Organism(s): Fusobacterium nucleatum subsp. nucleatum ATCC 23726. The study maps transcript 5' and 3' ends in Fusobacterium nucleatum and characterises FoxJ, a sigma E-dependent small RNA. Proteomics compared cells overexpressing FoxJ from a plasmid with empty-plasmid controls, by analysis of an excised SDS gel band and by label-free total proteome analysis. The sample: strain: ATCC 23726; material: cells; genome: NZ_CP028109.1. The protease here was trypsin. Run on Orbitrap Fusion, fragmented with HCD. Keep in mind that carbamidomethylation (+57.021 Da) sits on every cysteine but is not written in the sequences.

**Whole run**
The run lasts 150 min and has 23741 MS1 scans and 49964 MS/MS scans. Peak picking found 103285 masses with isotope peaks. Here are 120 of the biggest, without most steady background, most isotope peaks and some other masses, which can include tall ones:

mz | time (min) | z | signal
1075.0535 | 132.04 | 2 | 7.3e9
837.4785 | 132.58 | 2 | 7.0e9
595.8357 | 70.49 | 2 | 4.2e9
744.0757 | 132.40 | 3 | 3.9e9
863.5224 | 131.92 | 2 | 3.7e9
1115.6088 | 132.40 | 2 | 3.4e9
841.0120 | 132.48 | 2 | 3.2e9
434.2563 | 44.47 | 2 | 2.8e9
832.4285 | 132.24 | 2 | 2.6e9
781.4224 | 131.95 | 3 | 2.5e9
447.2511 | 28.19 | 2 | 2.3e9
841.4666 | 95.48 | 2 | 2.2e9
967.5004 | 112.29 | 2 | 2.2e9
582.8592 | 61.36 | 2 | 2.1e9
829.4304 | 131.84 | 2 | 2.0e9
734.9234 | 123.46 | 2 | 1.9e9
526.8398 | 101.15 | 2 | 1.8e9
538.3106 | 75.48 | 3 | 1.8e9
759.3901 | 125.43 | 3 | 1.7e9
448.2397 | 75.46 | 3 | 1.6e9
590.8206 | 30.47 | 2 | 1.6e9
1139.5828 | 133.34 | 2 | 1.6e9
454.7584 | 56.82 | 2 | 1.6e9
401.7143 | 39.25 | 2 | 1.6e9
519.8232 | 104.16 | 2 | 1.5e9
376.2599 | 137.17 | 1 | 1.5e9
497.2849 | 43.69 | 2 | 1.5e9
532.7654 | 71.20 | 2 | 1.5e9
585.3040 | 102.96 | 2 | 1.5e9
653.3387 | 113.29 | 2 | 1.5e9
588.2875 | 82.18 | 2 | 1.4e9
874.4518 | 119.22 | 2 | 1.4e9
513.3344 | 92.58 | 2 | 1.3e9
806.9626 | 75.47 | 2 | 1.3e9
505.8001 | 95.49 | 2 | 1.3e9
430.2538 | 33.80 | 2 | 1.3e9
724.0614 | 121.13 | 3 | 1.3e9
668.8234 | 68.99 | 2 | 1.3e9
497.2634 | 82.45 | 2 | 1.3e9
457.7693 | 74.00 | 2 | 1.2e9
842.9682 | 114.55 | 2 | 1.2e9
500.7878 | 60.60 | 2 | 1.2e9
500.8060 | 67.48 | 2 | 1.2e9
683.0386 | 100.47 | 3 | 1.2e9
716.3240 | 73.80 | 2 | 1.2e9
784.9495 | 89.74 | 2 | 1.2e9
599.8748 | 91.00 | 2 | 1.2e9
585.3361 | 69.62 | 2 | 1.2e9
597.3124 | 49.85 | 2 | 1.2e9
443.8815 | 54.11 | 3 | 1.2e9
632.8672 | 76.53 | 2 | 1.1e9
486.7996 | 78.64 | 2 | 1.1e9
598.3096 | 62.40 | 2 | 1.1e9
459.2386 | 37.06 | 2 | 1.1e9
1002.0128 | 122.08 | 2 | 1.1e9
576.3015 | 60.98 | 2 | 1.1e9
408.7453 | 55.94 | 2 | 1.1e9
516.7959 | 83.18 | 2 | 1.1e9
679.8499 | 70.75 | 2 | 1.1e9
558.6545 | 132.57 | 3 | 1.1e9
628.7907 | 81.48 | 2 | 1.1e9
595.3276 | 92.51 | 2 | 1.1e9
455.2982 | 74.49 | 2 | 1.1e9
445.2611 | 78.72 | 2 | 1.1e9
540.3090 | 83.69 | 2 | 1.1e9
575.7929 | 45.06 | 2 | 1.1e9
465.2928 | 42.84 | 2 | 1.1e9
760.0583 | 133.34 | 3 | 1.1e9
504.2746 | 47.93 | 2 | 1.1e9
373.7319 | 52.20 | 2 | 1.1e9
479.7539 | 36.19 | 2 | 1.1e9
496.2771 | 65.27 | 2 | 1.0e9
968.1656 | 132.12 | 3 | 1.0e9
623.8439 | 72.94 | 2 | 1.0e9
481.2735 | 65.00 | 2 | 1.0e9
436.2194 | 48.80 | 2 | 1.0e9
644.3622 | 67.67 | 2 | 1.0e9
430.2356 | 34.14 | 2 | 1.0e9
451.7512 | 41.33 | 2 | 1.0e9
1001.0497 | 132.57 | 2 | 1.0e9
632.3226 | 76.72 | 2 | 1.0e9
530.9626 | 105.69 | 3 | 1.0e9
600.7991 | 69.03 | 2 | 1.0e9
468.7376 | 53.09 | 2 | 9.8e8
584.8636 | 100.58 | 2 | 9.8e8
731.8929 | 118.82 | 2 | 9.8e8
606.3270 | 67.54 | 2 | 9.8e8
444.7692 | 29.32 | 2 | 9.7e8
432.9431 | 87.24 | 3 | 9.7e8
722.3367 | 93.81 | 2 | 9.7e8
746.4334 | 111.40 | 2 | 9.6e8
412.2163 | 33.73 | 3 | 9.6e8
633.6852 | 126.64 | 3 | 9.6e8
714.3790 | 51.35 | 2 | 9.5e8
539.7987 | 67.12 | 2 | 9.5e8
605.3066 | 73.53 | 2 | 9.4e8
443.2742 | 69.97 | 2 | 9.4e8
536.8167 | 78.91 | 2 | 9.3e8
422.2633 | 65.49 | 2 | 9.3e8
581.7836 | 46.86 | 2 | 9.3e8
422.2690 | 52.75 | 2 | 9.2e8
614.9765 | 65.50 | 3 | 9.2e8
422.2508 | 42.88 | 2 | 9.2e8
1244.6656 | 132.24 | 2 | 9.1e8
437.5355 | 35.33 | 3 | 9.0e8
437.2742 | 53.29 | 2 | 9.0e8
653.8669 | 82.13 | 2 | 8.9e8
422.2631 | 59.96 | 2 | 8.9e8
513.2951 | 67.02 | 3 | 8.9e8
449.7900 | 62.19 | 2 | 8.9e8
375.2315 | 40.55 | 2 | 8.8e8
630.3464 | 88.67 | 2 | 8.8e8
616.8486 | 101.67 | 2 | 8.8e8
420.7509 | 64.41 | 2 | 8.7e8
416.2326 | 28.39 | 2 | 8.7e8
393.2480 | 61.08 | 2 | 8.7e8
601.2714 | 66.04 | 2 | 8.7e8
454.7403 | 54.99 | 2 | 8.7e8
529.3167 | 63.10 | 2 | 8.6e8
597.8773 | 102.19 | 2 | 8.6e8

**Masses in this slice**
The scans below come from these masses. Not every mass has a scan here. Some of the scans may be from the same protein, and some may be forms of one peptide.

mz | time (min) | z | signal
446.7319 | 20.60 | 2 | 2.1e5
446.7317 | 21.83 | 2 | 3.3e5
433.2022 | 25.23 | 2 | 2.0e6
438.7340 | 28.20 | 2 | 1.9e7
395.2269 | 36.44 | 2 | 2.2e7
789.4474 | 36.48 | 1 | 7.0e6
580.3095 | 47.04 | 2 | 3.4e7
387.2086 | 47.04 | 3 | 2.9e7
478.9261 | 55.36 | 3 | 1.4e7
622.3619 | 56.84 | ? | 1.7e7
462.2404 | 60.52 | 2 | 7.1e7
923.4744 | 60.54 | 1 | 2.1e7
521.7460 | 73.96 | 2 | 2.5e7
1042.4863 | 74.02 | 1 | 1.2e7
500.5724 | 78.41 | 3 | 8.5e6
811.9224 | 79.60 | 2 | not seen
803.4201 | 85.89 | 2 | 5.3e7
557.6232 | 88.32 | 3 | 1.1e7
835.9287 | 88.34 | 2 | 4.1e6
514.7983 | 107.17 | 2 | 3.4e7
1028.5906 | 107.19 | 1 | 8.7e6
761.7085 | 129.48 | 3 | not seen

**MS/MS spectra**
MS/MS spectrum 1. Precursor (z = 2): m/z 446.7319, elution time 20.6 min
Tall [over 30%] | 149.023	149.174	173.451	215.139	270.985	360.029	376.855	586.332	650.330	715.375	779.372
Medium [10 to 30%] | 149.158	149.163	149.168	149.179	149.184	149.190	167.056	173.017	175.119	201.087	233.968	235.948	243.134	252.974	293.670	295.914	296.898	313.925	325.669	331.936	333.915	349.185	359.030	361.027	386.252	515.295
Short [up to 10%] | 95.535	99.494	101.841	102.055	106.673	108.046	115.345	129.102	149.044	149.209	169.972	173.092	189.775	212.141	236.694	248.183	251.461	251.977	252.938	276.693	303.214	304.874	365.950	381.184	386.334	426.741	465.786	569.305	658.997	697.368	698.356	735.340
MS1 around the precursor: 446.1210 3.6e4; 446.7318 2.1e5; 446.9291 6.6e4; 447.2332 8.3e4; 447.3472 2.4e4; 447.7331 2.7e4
Peak labels: 102.055: imm(E) | 175.119: y1 | 215.139: a2 | 243.134: b2 | 293.670: y5-CH4SO^2+ | 303.214: y2 | 325.669: y5^2+ | 381.184: y6-H2O^2+ | 386.252: y3-CH4SO | 515.295: y4-CH4SO | 586.332: y5-CH4SO | 650.330: y5 | 715.375: y6-CH4SO | 779.372: y6
Sequence: IEAEM[Oxidation]KR
Conf.: very likely
Protein: Threonine--tRNA ligase (thrS, Q8RFS6)

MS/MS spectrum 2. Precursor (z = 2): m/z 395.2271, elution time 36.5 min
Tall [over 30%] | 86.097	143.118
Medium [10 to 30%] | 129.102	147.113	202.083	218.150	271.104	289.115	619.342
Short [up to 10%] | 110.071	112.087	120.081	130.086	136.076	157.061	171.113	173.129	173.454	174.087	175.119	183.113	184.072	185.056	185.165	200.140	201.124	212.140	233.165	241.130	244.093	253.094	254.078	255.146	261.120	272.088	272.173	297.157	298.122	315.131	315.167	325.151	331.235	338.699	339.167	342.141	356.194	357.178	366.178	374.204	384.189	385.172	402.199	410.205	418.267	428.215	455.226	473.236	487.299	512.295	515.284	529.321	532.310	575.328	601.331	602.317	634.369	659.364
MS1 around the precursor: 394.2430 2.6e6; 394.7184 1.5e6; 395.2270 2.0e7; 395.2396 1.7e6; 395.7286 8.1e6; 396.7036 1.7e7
Peak labels: 86.097: imm(L/I) | 129.102: y1-H2O | 130.086: y1-NH3 | 143.118: a2 | 147.113: y1 | 171.113: b2 | 174.087: internal SN-CO | 184.072: internal SN-H2O | 200.140: y2-H2O | 201.124: y2-NH3 | 202.083: internal SN | 218.150: y2 | 271.104: internal SNS-H2O | 289.115: internal SNS | 297.157: internal ISN-H2O | 315.167: internal ISN | 331.235: y3 | 402.199: internal ISNS | 418.267: y4 | 515.284: y5-NH3 | 532.310: y5 | 601.331: y6-H2O | 602.317: y6-NH3 | 619.342: y6
Sequence: GISNSLAK
Conf.: near certain
Protein: Threonine--tRNA ligase (thrS, Q8RFS6)

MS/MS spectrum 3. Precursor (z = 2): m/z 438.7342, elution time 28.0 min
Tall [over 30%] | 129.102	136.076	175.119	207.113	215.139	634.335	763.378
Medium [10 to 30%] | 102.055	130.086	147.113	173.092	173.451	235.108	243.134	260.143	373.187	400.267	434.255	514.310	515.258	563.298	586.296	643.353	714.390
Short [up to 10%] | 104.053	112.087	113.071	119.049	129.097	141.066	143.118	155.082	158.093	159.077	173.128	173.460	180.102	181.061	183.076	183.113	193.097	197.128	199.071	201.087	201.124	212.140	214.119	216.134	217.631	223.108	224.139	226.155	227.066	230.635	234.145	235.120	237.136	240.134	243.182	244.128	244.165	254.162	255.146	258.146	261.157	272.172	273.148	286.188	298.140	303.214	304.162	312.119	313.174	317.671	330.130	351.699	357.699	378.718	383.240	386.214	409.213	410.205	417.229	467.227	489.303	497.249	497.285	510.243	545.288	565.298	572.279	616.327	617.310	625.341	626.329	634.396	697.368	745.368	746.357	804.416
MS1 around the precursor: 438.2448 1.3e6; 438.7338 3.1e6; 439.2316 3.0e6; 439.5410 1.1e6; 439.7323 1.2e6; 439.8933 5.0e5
Compared with scan 1, the neutral mass is about 16.00 Da lighter. Shared peaks include that scan's b2, y1 and y2. Shifted by that mass, divided by the ion's charge: scan 1's y5 to 634.335, y5^2+ to 317.671, y6 to 763.378.
Peak labels: 102.055: imm(E) | 104.053: imm(M) | 112.087: imm(R-NH3) | 158.093: y1-NH3 | 175.119: y1 | 215.139: a2 | 243.134: b2 | 273.148: y4-H2O^2+ | 286.188: y2-NH3 | 303.214: y2 | 312.119: internal EAE-H2O | 317.671: y5^2+ | 330.130: internal EAE | 373.187: y6-H2O^2+ | 417.229: y3-NH3 | 434.255: y3 | 545.288: y4-H2O | 563.298: y4 | 616.327: y5-H2O | 617.310: y5-NH3 | 634.335: y5 | 745.368: y6-H2O | 746.357: y6-NH3 | 763.378: y6
Sequence: IEAEMKR
Conf.: near certain
Protein: Threonine--tRNA ligase (thrS, Q8RFS6)

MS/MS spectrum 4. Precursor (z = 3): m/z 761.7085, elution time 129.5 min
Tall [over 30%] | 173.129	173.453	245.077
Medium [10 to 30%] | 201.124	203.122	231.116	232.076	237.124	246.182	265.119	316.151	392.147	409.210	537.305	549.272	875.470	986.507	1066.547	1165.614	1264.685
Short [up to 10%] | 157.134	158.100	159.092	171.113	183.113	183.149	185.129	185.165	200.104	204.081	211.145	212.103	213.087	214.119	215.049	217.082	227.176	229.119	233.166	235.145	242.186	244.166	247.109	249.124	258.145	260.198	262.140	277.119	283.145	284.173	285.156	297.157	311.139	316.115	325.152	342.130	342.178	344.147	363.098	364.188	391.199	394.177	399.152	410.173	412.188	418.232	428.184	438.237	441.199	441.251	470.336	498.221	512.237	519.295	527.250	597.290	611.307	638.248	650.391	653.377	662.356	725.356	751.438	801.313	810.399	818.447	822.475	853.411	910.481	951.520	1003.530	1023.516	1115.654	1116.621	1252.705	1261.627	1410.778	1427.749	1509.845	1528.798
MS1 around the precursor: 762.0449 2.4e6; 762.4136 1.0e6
Peak labels: 173.129: a2 | 183.113: b2-H2O | 201.124: b2 | 262.140: y2 | 316.115: internal DEA | 316.151: b3 | 344.147: internal VDE | 364.188: internal TYV | 391.199: y3-H2O | 392.147: internal DEF | 394.177: internal FYT-H2O | 409.210: y3 | 410.173: internal YTY-H2O | 412.188: internal FYT | 428.184: internal YTY | 519.295: y4-H2O | 527.250: internal YTYV | 537.305: y4 | 650.391: y5 | 751.438: y6 | 822.475: y7 | 951.520: y8 | 1066.547: y9 | 1165.614: y10 | 1264.685: y11 | 1427.749: y12 | 1528.798: y13
Sequence: SLDEFYTYVVDEATIKFDK
Conf.: near certain
Protein: a variant or close relative of Threonine--tRNA ligase (thrS, Q8RFS6)

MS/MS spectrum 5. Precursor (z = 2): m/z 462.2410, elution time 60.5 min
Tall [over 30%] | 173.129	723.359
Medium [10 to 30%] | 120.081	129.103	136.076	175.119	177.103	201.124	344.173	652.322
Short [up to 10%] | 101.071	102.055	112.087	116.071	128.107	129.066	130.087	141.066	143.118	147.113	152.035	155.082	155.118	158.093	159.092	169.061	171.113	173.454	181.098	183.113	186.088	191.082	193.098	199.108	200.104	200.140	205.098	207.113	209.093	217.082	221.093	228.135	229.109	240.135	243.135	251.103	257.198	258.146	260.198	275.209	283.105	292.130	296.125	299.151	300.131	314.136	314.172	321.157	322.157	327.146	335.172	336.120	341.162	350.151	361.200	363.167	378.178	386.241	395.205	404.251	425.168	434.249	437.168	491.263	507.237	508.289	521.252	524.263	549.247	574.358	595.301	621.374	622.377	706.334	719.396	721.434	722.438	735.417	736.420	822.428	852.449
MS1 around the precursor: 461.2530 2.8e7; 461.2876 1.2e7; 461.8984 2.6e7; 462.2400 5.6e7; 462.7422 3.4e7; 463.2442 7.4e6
Peak labels: 101.071: internal AG-CO | 112.087: imm(R-NH3) | 129.066: internal AG | 136.076: imm(Y) | 143.118: internal VA-CO | 158.093: y1-NH3 | 159.092: imm(W) | 171.113: internal VA | 173.129: a2 | 175.119: y1 | 183.113: b2-H2O | 200.104: internal AGA | 201.124: b2 | 228.135: internal VAG | 292.130: internal GAY | 322.157: internal YW-CO | 344.173: y2-NH3 | 350.151: internal YW | 361.200: y2 | 363.167: internal AGAY | 507.237: y3-NH3 | 524.263: y3 | 595.301: y4 | 652.322: y5 | 706.334: y6-NH3 | 723.359: y6 | 822.428: y7
Sequence: TVAGAYWR
Conf.: near certain
Protein: Threonine--tRNA ligase (thrS, Q8RFS6)
Probably co-isolated: GQNLLGYR (2+, m/z 460.75): 186.088: b2 | 300.131: b3 | 395.205: y3 | 508.289: y4 | 621.374: y5 | 735.417: y6

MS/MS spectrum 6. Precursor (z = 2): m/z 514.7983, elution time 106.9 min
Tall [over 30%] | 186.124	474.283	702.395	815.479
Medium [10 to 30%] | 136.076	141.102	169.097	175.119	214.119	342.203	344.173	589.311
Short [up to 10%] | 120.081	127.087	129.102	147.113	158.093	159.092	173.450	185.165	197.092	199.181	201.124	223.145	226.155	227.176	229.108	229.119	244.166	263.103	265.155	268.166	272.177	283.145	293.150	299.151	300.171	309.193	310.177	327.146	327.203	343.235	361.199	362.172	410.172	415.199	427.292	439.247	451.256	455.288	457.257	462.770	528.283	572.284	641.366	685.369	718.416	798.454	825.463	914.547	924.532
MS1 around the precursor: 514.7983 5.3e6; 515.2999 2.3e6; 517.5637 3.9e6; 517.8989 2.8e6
Peak labels: 158.093: y1-NH3 | 159.092: imm(W) | 175.119: y1 | 186.124: a2 | 197.092: b2-NH3 | 199.181: internal LI-CO | 201.124: internal ID-CO | 214.119: b2 | 227.176: internal LI | 229.119: internal ID | 272.177: internal LW-CO | 300.171: internal LW | 309.193: b3-H2O | 310.177: b3-NH3 | 327.203: b3 | 342.203: internal LID | 344.173: y2-NH3 | 361.199: y2 | 415.199: internal DLW | 455.288: internal LIDL | 457.257: y3-NH3 | 474.283: y3 | 528.283: internal IDLW | 572.284: y4-NH3 | 589.311: y4 | 685.369: y5-NH3 | 702.395: y5 | 798.454: y6-NH3 | 815.479: y6 | 914.547: y7
Sequence: NVLIDLWR
Conf.: near certain
Protein: Threonine--tRNA ligase (thrS, Q8RFS6)

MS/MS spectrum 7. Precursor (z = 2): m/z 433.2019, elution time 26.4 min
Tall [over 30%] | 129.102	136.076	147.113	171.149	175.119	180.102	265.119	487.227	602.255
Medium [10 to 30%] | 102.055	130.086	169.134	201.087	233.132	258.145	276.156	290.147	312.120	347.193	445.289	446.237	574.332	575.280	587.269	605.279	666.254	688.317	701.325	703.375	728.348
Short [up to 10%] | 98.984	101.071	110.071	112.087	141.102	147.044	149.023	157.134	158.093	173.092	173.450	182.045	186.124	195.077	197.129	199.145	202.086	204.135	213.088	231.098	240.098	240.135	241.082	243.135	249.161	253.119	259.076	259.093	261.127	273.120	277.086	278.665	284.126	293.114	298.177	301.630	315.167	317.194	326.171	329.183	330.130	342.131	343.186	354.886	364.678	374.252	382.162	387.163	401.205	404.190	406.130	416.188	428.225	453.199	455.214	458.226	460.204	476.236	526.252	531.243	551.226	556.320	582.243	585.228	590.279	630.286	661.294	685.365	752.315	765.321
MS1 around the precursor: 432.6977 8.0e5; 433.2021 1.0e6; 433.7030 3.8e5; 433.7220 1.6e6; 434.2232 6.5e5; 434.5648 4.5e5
Peak labels: 102.055: imm(E) | 129.102: y1-H2O | 130.086: y1-NH3 | 147.113: y1 | 197.129: b2-CH4SO | 233.132: a2 | 258.145: y2-H2O | 261.127: b2 | 276.156: y2 | 326.171: b3-CH4SO | 329.183: y3-H2O | 347.193: y3 | 401.205: parent-CH4SO^2+ | 455.214: b4-CH4SO | 458.226: y4-H2O | 476.236: y4 | 526.252: b5-CH4SO | 587.269: y5-H2O | 605.279: y5 | 688.317: y6-CH4SO | 752.315: y6
Sequence: LM[Oxidation]EEAEK
Conf.: very likely
Runners-up: M[Oxidation]IEEAEK, long shot
Protein: Threonine--tRNA ligase (thrS, Q8RFS6)
Probably co-isolated: VVDM[Oxidation]NDR (2+, m/z 432.70): 175.119: y1 | 199.145: b2 | 290.147: y2 | 404.190: y3 | 551.226: y4 | 666.254: y5 | 765.321: y6

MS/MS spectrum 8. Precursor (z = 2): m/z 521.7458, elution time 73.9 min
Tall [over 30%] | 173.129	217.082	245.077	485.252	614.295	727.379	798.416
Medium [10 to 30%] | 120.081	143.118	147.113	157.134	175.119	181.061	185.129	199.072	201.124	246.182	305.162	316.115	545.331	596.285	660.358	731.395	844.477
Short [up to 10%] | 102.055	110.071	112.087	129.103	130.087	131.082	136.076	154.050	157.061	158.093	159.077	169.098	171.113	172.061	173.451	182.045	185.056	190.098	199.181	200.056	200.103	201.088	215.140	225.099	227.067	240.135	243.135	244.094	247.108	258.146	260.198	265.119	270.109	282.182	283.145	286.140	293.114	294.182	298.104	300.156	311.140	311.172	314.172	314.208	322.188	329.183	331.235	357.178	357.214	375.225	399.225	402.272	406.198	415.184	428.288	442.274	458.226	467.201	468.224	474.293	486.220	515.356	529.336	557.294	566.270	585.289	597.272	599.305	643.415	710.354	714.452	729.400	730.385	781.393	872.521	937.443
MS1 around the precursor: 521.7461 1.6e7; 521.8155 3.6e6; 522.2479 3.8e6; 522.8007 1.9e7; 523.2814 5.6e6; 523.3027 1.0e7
Peak labels: 102.055: imm(E) | 112.087: imm(R-NH3) | 120.081: imm(F) | 136.076: imm(Y) | 157.134: internal AI-CO | 158.093: y1-NH3 | 175.119: y1 | 185.129: internal AI | 201.088: internal EA | 215.140: internal IE-CO | 217.082: a2 | 227.067: b2-H2O | 243.135: internal IE | 245.077: b2 | 265.119: internal EY-CO | 283.145: internal YF-CO | 293.114: internal EY | 298.104: b3-H2O | 305.162: y2-NH3 | 311.140: internal YF | 314.172: internal EAI | 316.115: b3 | 322.188: y2 | 406.198: internal IEY | 468.224: y3-NH3 | 485.252: y3 | 596.285: y4-H2O | 597.272: y4-NH3 | 614.295: y4 | 710.354: y5-NH3 | 727.379: y5 | 781.393: y6-NH3 | 798.416: y6
Sequence: DEAIEYFR
Conf.: near certain
Protein: Threonine--tRNA ligase (thrS, Q8RFS6)

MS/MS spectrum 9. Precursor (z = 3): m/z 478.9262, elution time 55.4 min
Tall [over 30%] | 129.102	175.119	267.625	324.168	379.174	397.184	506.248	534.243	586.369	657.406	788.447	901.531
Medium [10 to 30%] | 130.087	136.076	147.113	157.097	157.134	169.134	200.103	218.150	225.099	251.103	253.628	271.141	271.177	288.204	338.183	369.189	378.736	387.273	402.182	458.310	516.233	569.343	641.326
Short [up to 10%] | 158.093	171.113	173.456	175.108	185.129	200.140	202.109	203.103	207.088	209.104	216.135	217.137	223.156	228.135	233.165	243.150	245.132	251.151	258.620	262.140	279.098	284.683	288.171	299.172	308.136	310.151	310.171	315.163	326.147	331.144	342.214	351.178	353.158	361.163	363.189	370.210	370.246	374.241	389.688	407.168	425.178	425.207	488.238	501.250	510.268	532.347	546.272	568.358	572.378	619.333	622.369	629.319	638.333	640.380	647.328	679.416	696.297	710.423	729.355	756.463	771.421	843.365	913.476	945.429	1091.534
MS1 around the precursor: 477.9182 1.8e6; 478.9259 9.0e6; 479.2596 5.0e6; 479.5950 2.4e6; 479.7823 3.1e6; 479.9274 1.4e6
Peak labels: 158.093: y1-NH3 | 171.113: internal AV | 175.119: y1 | 200.103: internal AQ | 207.088: b2-H2O | 209.104: internal AH | 217.137: internal LM-CO | 223.156: internal HL-CO | 225.099: b2 | 245.132: internal LM | 251.151: internal HL | 258.620: b5-H2O^2+ | 267.625: b5^2+ | 271.141: internal AQA | 271.177: y2-NH3 | 288.204: y2 | 299.172: internal QAV | 308.136: b3-H2O | 310.151: internal TAH | 315.163: b6-H2O^2+ | 324.168: b6^2+ | 326.147: b3 | 331.144: internal MAQ | 369.189: a4 | 370.210: internal AQAV | 370.246: y3-NH3 | 379.174: b4-H2O | 387.273: y3 | 389.688: b7^2+ | 397.184: b4 | 402.182: internal MAQA | 425.207: b8^2+ | 458.310: y4 | 506.248: a5 | 516.233: b5-H2O | 534.243: b5 | 569.343: y5-NH3 | 586.369: y5 | 619.333: a6 | 629.319: b6-H2O | 640.380: y6-NH3 | 647.328: b6 | 657.406: y6 | 771.421: y7-NH3 | 788.447: y7 | 901.531: y8
Sequence: HSTAHLMAQAVLR
Conf.: near certain
Protein: Threonine--tRNA ligase (thrS, Q8RFS6)

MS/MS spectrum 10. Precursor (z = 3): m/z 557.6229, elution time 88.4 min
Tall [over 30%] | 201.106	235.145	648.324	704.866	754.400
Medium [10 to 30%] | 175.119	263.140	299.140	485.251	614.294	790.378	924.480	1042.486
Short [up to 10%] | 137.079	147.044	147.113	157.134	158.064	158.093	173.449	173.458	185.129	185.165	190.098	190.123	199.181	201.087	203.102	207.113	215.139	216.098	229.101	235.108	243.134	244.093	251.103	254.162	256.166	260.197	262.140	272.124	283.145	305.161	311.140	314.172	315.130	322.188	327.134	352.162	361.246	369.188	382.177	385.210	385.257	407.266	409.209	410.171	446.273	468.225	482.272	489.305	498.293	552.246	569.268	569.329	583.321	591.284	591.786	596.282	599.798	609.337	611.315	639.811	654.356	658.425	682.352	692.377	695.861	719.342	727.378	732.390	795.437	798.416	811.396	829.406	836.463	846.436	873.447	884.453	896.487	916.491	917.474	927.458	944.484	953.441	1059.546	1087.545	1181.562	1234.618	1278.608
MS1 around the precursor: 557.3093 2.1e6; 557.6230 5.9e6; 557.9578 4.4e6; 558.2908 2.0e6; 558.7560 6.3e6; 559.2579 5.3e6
Relative to scan 8, this peptide measures about 628.37 Da heavier. The peaks in common include that scan's y1, y2, y3, y4, y5 and y6. Shifted by that mass: that scan's b2 to 873.447 (b7 here), b3 to 944.484 (b8 here).
Peak labels: 157.134: internal AI-CO | 158.093: y1-NH3 | 175.119: y1 | 185.129: internal AI | 201.087: internal EA | 215.139: internal IE-CO | 235.145: a2 | 243.134: internal IE | 254.162: internal PR | 263.140: b2 | 283.145: internal YF-CO | 299.140: y4-NH3^2+ | 305.161: y2-NH3 | 311.140: internal YF | 314.172: internal EAI | 322.188: y2 | 369.188: internal PRD | 468.225: y3-NH3 | 482.272: internal LPRD | 485.251: y3 | 569.268: internal PRDEA | 591.284: y9-NH3^2+ | 591.786: y9-NH3^2+ M+1 | 596.282: y4-H2O | 599.798: y9^2+ | 614.294: y4 | 639.811: y10-NH3^2+ | 648.324: y10^2+ | 682.352: internal PRDEAI | 695.861: y11-H2O^2+ | 704.866: y11^2+ | 727.378: y5 | 754.400: y12^2+ | 798.416: y6 | 873.447: b7 | 916.491: a8 | 927.458: y7 | 944.484: b8 | 1042.486: y8 | 1181.562: y9-NH3 | 1278.608: y10-NH3
Sequence: YVLPRDEAIEYFR
Conf.: near certain
Protein: Threonine--tRNA ligase (thrS, Q8RFS6)

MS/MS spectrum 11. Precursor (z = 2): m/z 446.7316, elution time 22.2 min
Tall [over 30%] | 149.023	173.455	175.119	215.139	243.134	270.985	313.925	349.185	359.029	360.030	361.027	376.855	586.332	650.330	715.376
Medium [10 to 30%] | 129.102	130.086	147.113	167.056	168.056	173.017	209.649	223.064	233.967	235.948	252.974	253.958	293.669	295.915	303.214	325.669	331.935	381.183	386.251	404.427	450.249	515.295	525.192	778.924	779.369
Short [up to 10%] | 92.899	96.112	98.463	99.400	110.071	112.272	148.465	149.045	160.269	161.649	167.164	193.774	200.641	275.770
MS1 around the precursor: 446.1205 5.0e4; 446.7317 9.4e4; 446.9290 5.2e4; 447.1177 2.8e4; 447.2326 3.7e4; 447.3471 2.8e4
Same precursor as scan 1, but 2 min later. Shared peaks include that scan's b2, y1, y2, y5, y5^2+ and y6.
Peak labels: 175.119: y1 | 215.139: a2 | 243.134: b2 | 293.669: y5-CH4SO^2+ | 303.214: y2 | 325.669: y5^2+ | 381.183: y6-H2O^2+ | 386.251: y3-CH4SO | 450.249: y3 | 515.295: y4-CH4SO | 586.332: y5-CH4SO | 650.330: y5 | 715.376: y6-CH4SO | 779.369: y6
Sequence: IEAEM[Oxidation]KR
Conf.: near certain
Protein: Threonine--tRNA ligase (thrS, Q8RFS6)

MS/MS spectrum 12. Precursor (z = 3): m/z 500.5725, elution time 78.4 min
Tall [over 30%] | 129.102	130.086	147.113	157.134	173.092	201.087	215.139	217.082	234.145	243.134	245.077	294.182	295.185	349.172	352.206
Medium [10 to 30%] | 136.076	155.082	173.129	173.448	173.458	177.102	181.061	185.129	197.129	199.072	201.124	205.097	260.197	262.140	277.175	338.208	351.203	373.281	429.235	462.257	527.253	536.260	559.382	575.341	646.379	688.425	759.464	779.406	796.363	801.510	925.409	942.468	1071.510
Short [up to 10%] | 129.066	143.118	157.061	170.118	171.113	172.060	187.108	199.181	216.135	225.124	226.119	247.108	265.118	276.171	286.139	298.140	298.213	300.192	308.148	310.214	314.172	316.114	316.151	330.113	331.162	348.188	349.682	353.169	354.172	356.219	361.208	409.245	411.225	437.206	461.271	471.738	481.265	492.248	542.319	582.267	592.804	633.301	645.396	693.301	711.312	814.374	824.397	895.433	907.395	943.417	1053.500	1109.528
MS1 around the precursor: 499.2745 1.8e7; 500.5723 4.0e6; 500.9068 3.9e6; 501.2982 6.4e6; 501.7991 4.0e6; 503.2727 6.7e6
Against scan 8, the neutral mass is about 457.22 Da heavier. Recurring here: that scan's b2 and b3. Moved by the same mass: scan 8's y2 to 779.406 (y6 here), y3 to 942.468 (y7 here), y4 to 1071.510 (y8 here).
Peak labels: 129.102: y1-H2O | 130.086: y1-NH3 | 136.076: imm(Y) | 147.113: y1 | 217.082: a2 | 245.077: b2 | 262.140: y2 | 314.172: internal EAI | 316.114: b3 | 361.208: y3 | 471.738: y7^2+ | 527.253: y8-H2O^2+ | 536.260: y8^2+ | 582.267: internal YFRD | 592.804: y9^2+ | 779.406: y6 | 942.468: y7 | 1053.500: y8-H2O | 1071.510: y8
Sequence: DEAIEYFRDVDK
Conf.: near certain
Protein: Threonine--tRNA ligase (thrS, Q8RFS6)

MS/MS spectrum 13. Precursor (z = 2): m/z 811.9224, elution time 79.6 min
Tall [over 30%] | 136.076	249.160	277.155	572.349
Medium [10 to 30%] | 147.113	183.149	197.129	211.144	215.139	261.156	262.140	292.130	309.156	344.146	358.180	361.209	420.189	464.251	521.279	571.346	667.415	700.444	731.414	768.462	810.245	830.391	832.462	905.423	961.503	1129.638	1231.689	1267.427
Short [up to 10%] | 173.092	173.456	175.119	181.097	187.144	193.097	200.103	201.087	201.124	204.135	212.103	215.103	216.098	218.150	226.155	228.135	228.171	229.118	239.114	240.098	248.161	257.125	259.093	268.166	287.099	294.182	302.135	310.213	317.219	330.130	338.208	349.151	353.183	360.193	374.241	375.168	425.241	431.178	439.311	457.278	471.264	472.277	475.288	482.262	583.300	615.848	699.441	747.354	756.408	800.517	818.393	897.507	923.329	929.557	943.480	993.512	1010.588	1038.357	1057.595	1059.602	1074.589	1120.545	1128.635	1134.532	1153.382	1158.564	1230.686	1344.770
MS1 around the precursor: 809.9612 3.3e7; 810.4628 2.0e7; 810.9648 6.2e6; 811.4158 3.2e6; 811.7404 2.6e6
Peak labels: 136.076: imm(Y) | 147.113: y1 | 261.156: y2 | 292.130: b3 | 349.151: internal GYQ | 358.180: internal PIM[Oxidation] | 374.241: y3 | 375.168: internal M[Oxidation]LN | 420.189: b4 | 457.278: y4-CH4SO | 471.264: internal PIM[Oxidation]L | 521.279: y4 | 667.415: y6-CH4SO | 731.414: y6 | 768.462: y7-CH4SO | 832.462: y7 | 897.507: y8-CH4SO | 961.503: y8 | 1010.588: y9-CH4SO | 1074.589: y9
Sequence: AGYQQLETPIM[Oxidation]LNK via the M+1 peak
Conf.: near certain
Protein: Threonine--tRNA ligase (thrS, Q8RFS6)

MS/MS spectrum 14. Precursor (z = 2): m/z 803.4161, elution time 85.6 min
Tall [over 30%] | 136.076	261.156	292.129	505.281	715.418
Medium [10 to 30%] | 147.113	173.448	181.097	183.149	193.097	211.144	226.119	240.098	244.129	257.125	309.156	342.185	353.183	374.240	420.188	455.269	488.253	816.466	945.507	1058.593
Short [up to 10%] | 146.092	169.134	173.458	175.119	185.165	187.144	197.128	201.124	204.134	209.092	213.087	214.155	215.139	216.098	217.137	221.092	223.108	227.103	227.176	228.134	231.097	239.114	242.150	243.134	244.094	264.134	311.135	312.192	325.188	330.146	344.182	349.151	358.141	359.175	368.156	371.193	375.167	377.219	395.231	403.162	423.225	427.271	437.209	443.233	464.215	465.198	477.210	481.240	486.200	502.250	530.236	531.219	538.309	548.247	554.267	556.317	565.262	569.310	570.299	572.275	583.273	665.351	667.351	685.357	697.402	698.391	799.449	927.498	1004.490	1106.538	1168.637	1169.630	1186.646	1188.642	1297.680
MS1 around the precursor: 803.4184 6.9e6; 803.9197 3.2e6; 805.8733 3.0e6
Peak labels: 136.076: imm(Y) | 147.113: y1 | 183.149: internal PI-CO | 193.097: internal GY-CO | 211.144: internal PI | 213.087: internal ET-H2O | 214.155: internal QL-CO | 215.139: internal LE-CO | 221.092: internal GY | 228.134: internal LN | 231.097: internal ET | 242.150: internal QL | 243.134: internal LE | 244.129: y2-NH3 | 257.125: internal QQ | 261.156: y2 | 264.134: a3 | 292.129: b3 | 312.192: internal TPI | 342.185: internal PIM | 344.182: internal LET | 349.151: internal GYQ | 353.183: internal QLE-H2O | 359.175: internal MLN | 371.193: internal QLE | 374.240: y3 | 403.162: b4-NH3 | 420.188: b4 | 443.233: internal TPIM | 455.269: internal PIML | 477.210: internal GYQQ | 488.253: y4-NH3 | 505.281: y4 | 530.236: b5-H2O | 531.219: b5-NH3 | 548.247: b5 | 569.310: internal PIMLN | 698.391: y6-NH3 | 715.418: y6 | 816.466: y7 | 927.498: y8-H2O | 945.507: y8 | 1058.593: y9 | 1168.637: y10-H2O | 1169.630: y10-NH3 | 1186.646: y10 | 1297.680: y11-NH3
Sequence: AGYQQLETPIMLNK
Conf.: near certain
Protein: Threonine--tRNA ligase (thrS, Q8RFS6)

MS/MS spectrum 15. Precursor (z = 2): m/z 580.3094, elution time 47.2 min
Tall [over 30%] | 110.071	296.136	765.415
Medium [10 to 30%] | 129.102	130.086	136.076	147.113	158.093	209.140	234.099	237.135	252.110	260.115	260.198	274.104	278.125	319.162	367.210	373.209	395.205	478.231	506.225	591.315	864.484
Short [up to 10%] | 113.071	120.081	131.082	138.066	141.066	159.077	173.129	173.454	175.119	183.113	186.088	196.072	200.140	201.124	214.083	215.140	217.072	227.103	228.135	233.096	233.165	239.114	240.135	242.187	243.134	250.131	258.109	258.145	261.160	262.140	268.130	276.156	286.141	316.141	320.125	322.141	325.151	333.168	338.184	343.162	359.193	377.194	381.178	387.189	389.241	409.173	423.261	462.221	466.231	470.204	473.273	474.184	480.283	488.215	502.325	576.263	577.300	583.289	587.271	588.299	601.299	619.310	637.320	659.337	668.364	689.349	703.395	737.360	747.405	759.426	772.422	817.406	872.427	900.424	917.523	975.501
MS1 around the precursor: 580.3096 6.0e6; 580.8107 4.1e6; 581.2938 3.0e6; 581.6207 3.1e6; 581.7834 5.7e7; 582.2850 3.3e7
Peak labels: 110.071: imm(H) | 129.102: y1-H2O | 130.086: y1-NH3 | 131.082: a2 | 136.076: imm(Y) | 141.066: b2-H2O | 147.113: y1 | 159.077: b2 | 209.140: internal HV-CO | 237.135: internal HV | 239.114: internal TH | 242.187: y2-H2O | 260.198: y2 | 268.130: internal PST-H2O | 278.125: b3-H2O | 286.141: internal PST | 296.136: b3 | 322.141: internal TGY | 338.184: internal THV | 343.162: internal PSTG | 367.210: a4 | 377.194: b4-H2O | 395.205: b4 | 409.173: internal STGY | 423.261: y3 | 480.283: y4 | 506.225: internal PSTGY | 619.310: internal PSTGYL | 668.364: y6 | 737.360: b8 | 747.405: y7-H2O | 765.415: y7 | 864.484: y8 | 872.427: a9 | 900.424: b9
Sequence: GTHVPSTGYLK
Conf.: near certain
Protein: Threonine--tRNA ligase (thrS, Q8RFS6)
Probably co-isolated: GSSLGALNGEEK (2+, m/z 581.29): 276.156: y2 | 462.221: y4 | 576.263: y5 | 689.349: y6 | 817.406: y8

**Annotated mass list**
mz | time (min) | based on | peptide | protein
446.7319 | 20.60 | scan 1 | IEAEM[Oxidation]KR | thrS
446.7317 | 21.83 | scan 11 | IEAEM[Oxidation]KR | thrS
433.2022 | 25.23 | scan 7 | LM[Oxidation]EEAEK | thrS
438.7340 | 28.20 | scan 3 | IEAEMKR | thrS
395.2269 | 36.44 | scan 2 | GISNSLAK | thrS
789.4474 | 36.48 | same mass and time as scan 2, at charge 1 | GISNSLAK | thrS
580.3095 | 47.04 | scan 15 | GTHVPSTGYLK | thrS
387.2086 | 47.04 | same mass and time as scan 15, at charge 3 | GTHVPSTGYLK | thrS
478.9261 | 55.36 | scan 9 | HSTAHLMAQAVLR | thrS
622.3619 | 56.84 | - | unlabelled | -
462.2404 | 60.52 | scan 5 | TVAGAYWR | thrS
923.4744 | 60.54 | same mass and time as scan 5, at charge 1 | TVAGAYWR | thrS
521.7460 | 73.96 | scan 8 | DEAIEYFR | thrS
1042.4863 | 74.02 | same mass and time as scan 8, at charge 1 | DEAIEYFR | thrS
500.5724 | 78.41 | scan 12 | DEAIEYFRDVDK | thrS
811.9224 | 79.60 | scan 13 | AGYQQLETPIM[Oxidation]LNK via the M+1 peak | thrS
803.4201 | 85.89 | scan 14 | AGYQQLETPIMLNK | thrS
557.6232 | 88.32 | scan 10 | YVLPRDEAIEYFR | thrS
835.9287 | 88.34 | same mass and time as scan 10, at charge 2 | YVLPRDEAIEYFR | thrS
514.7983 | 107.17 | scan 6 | NVLIDLWR | thrS
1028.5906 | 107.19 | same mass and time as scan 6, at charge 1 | NVLIDLWR | thrS
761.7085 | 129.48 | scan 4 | SLDEFYTYVVDEATIKFDK | a variant or close relative of thrS

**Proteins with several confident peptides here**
- Scans 1, 2, 3, 4, 5, 6, 7, 8, 9, 10, 11, 12, 13, 14 and 15: 12 peptides of Threonine--tRNA ligase (thrS, Q8RFS6) or of its close relatives.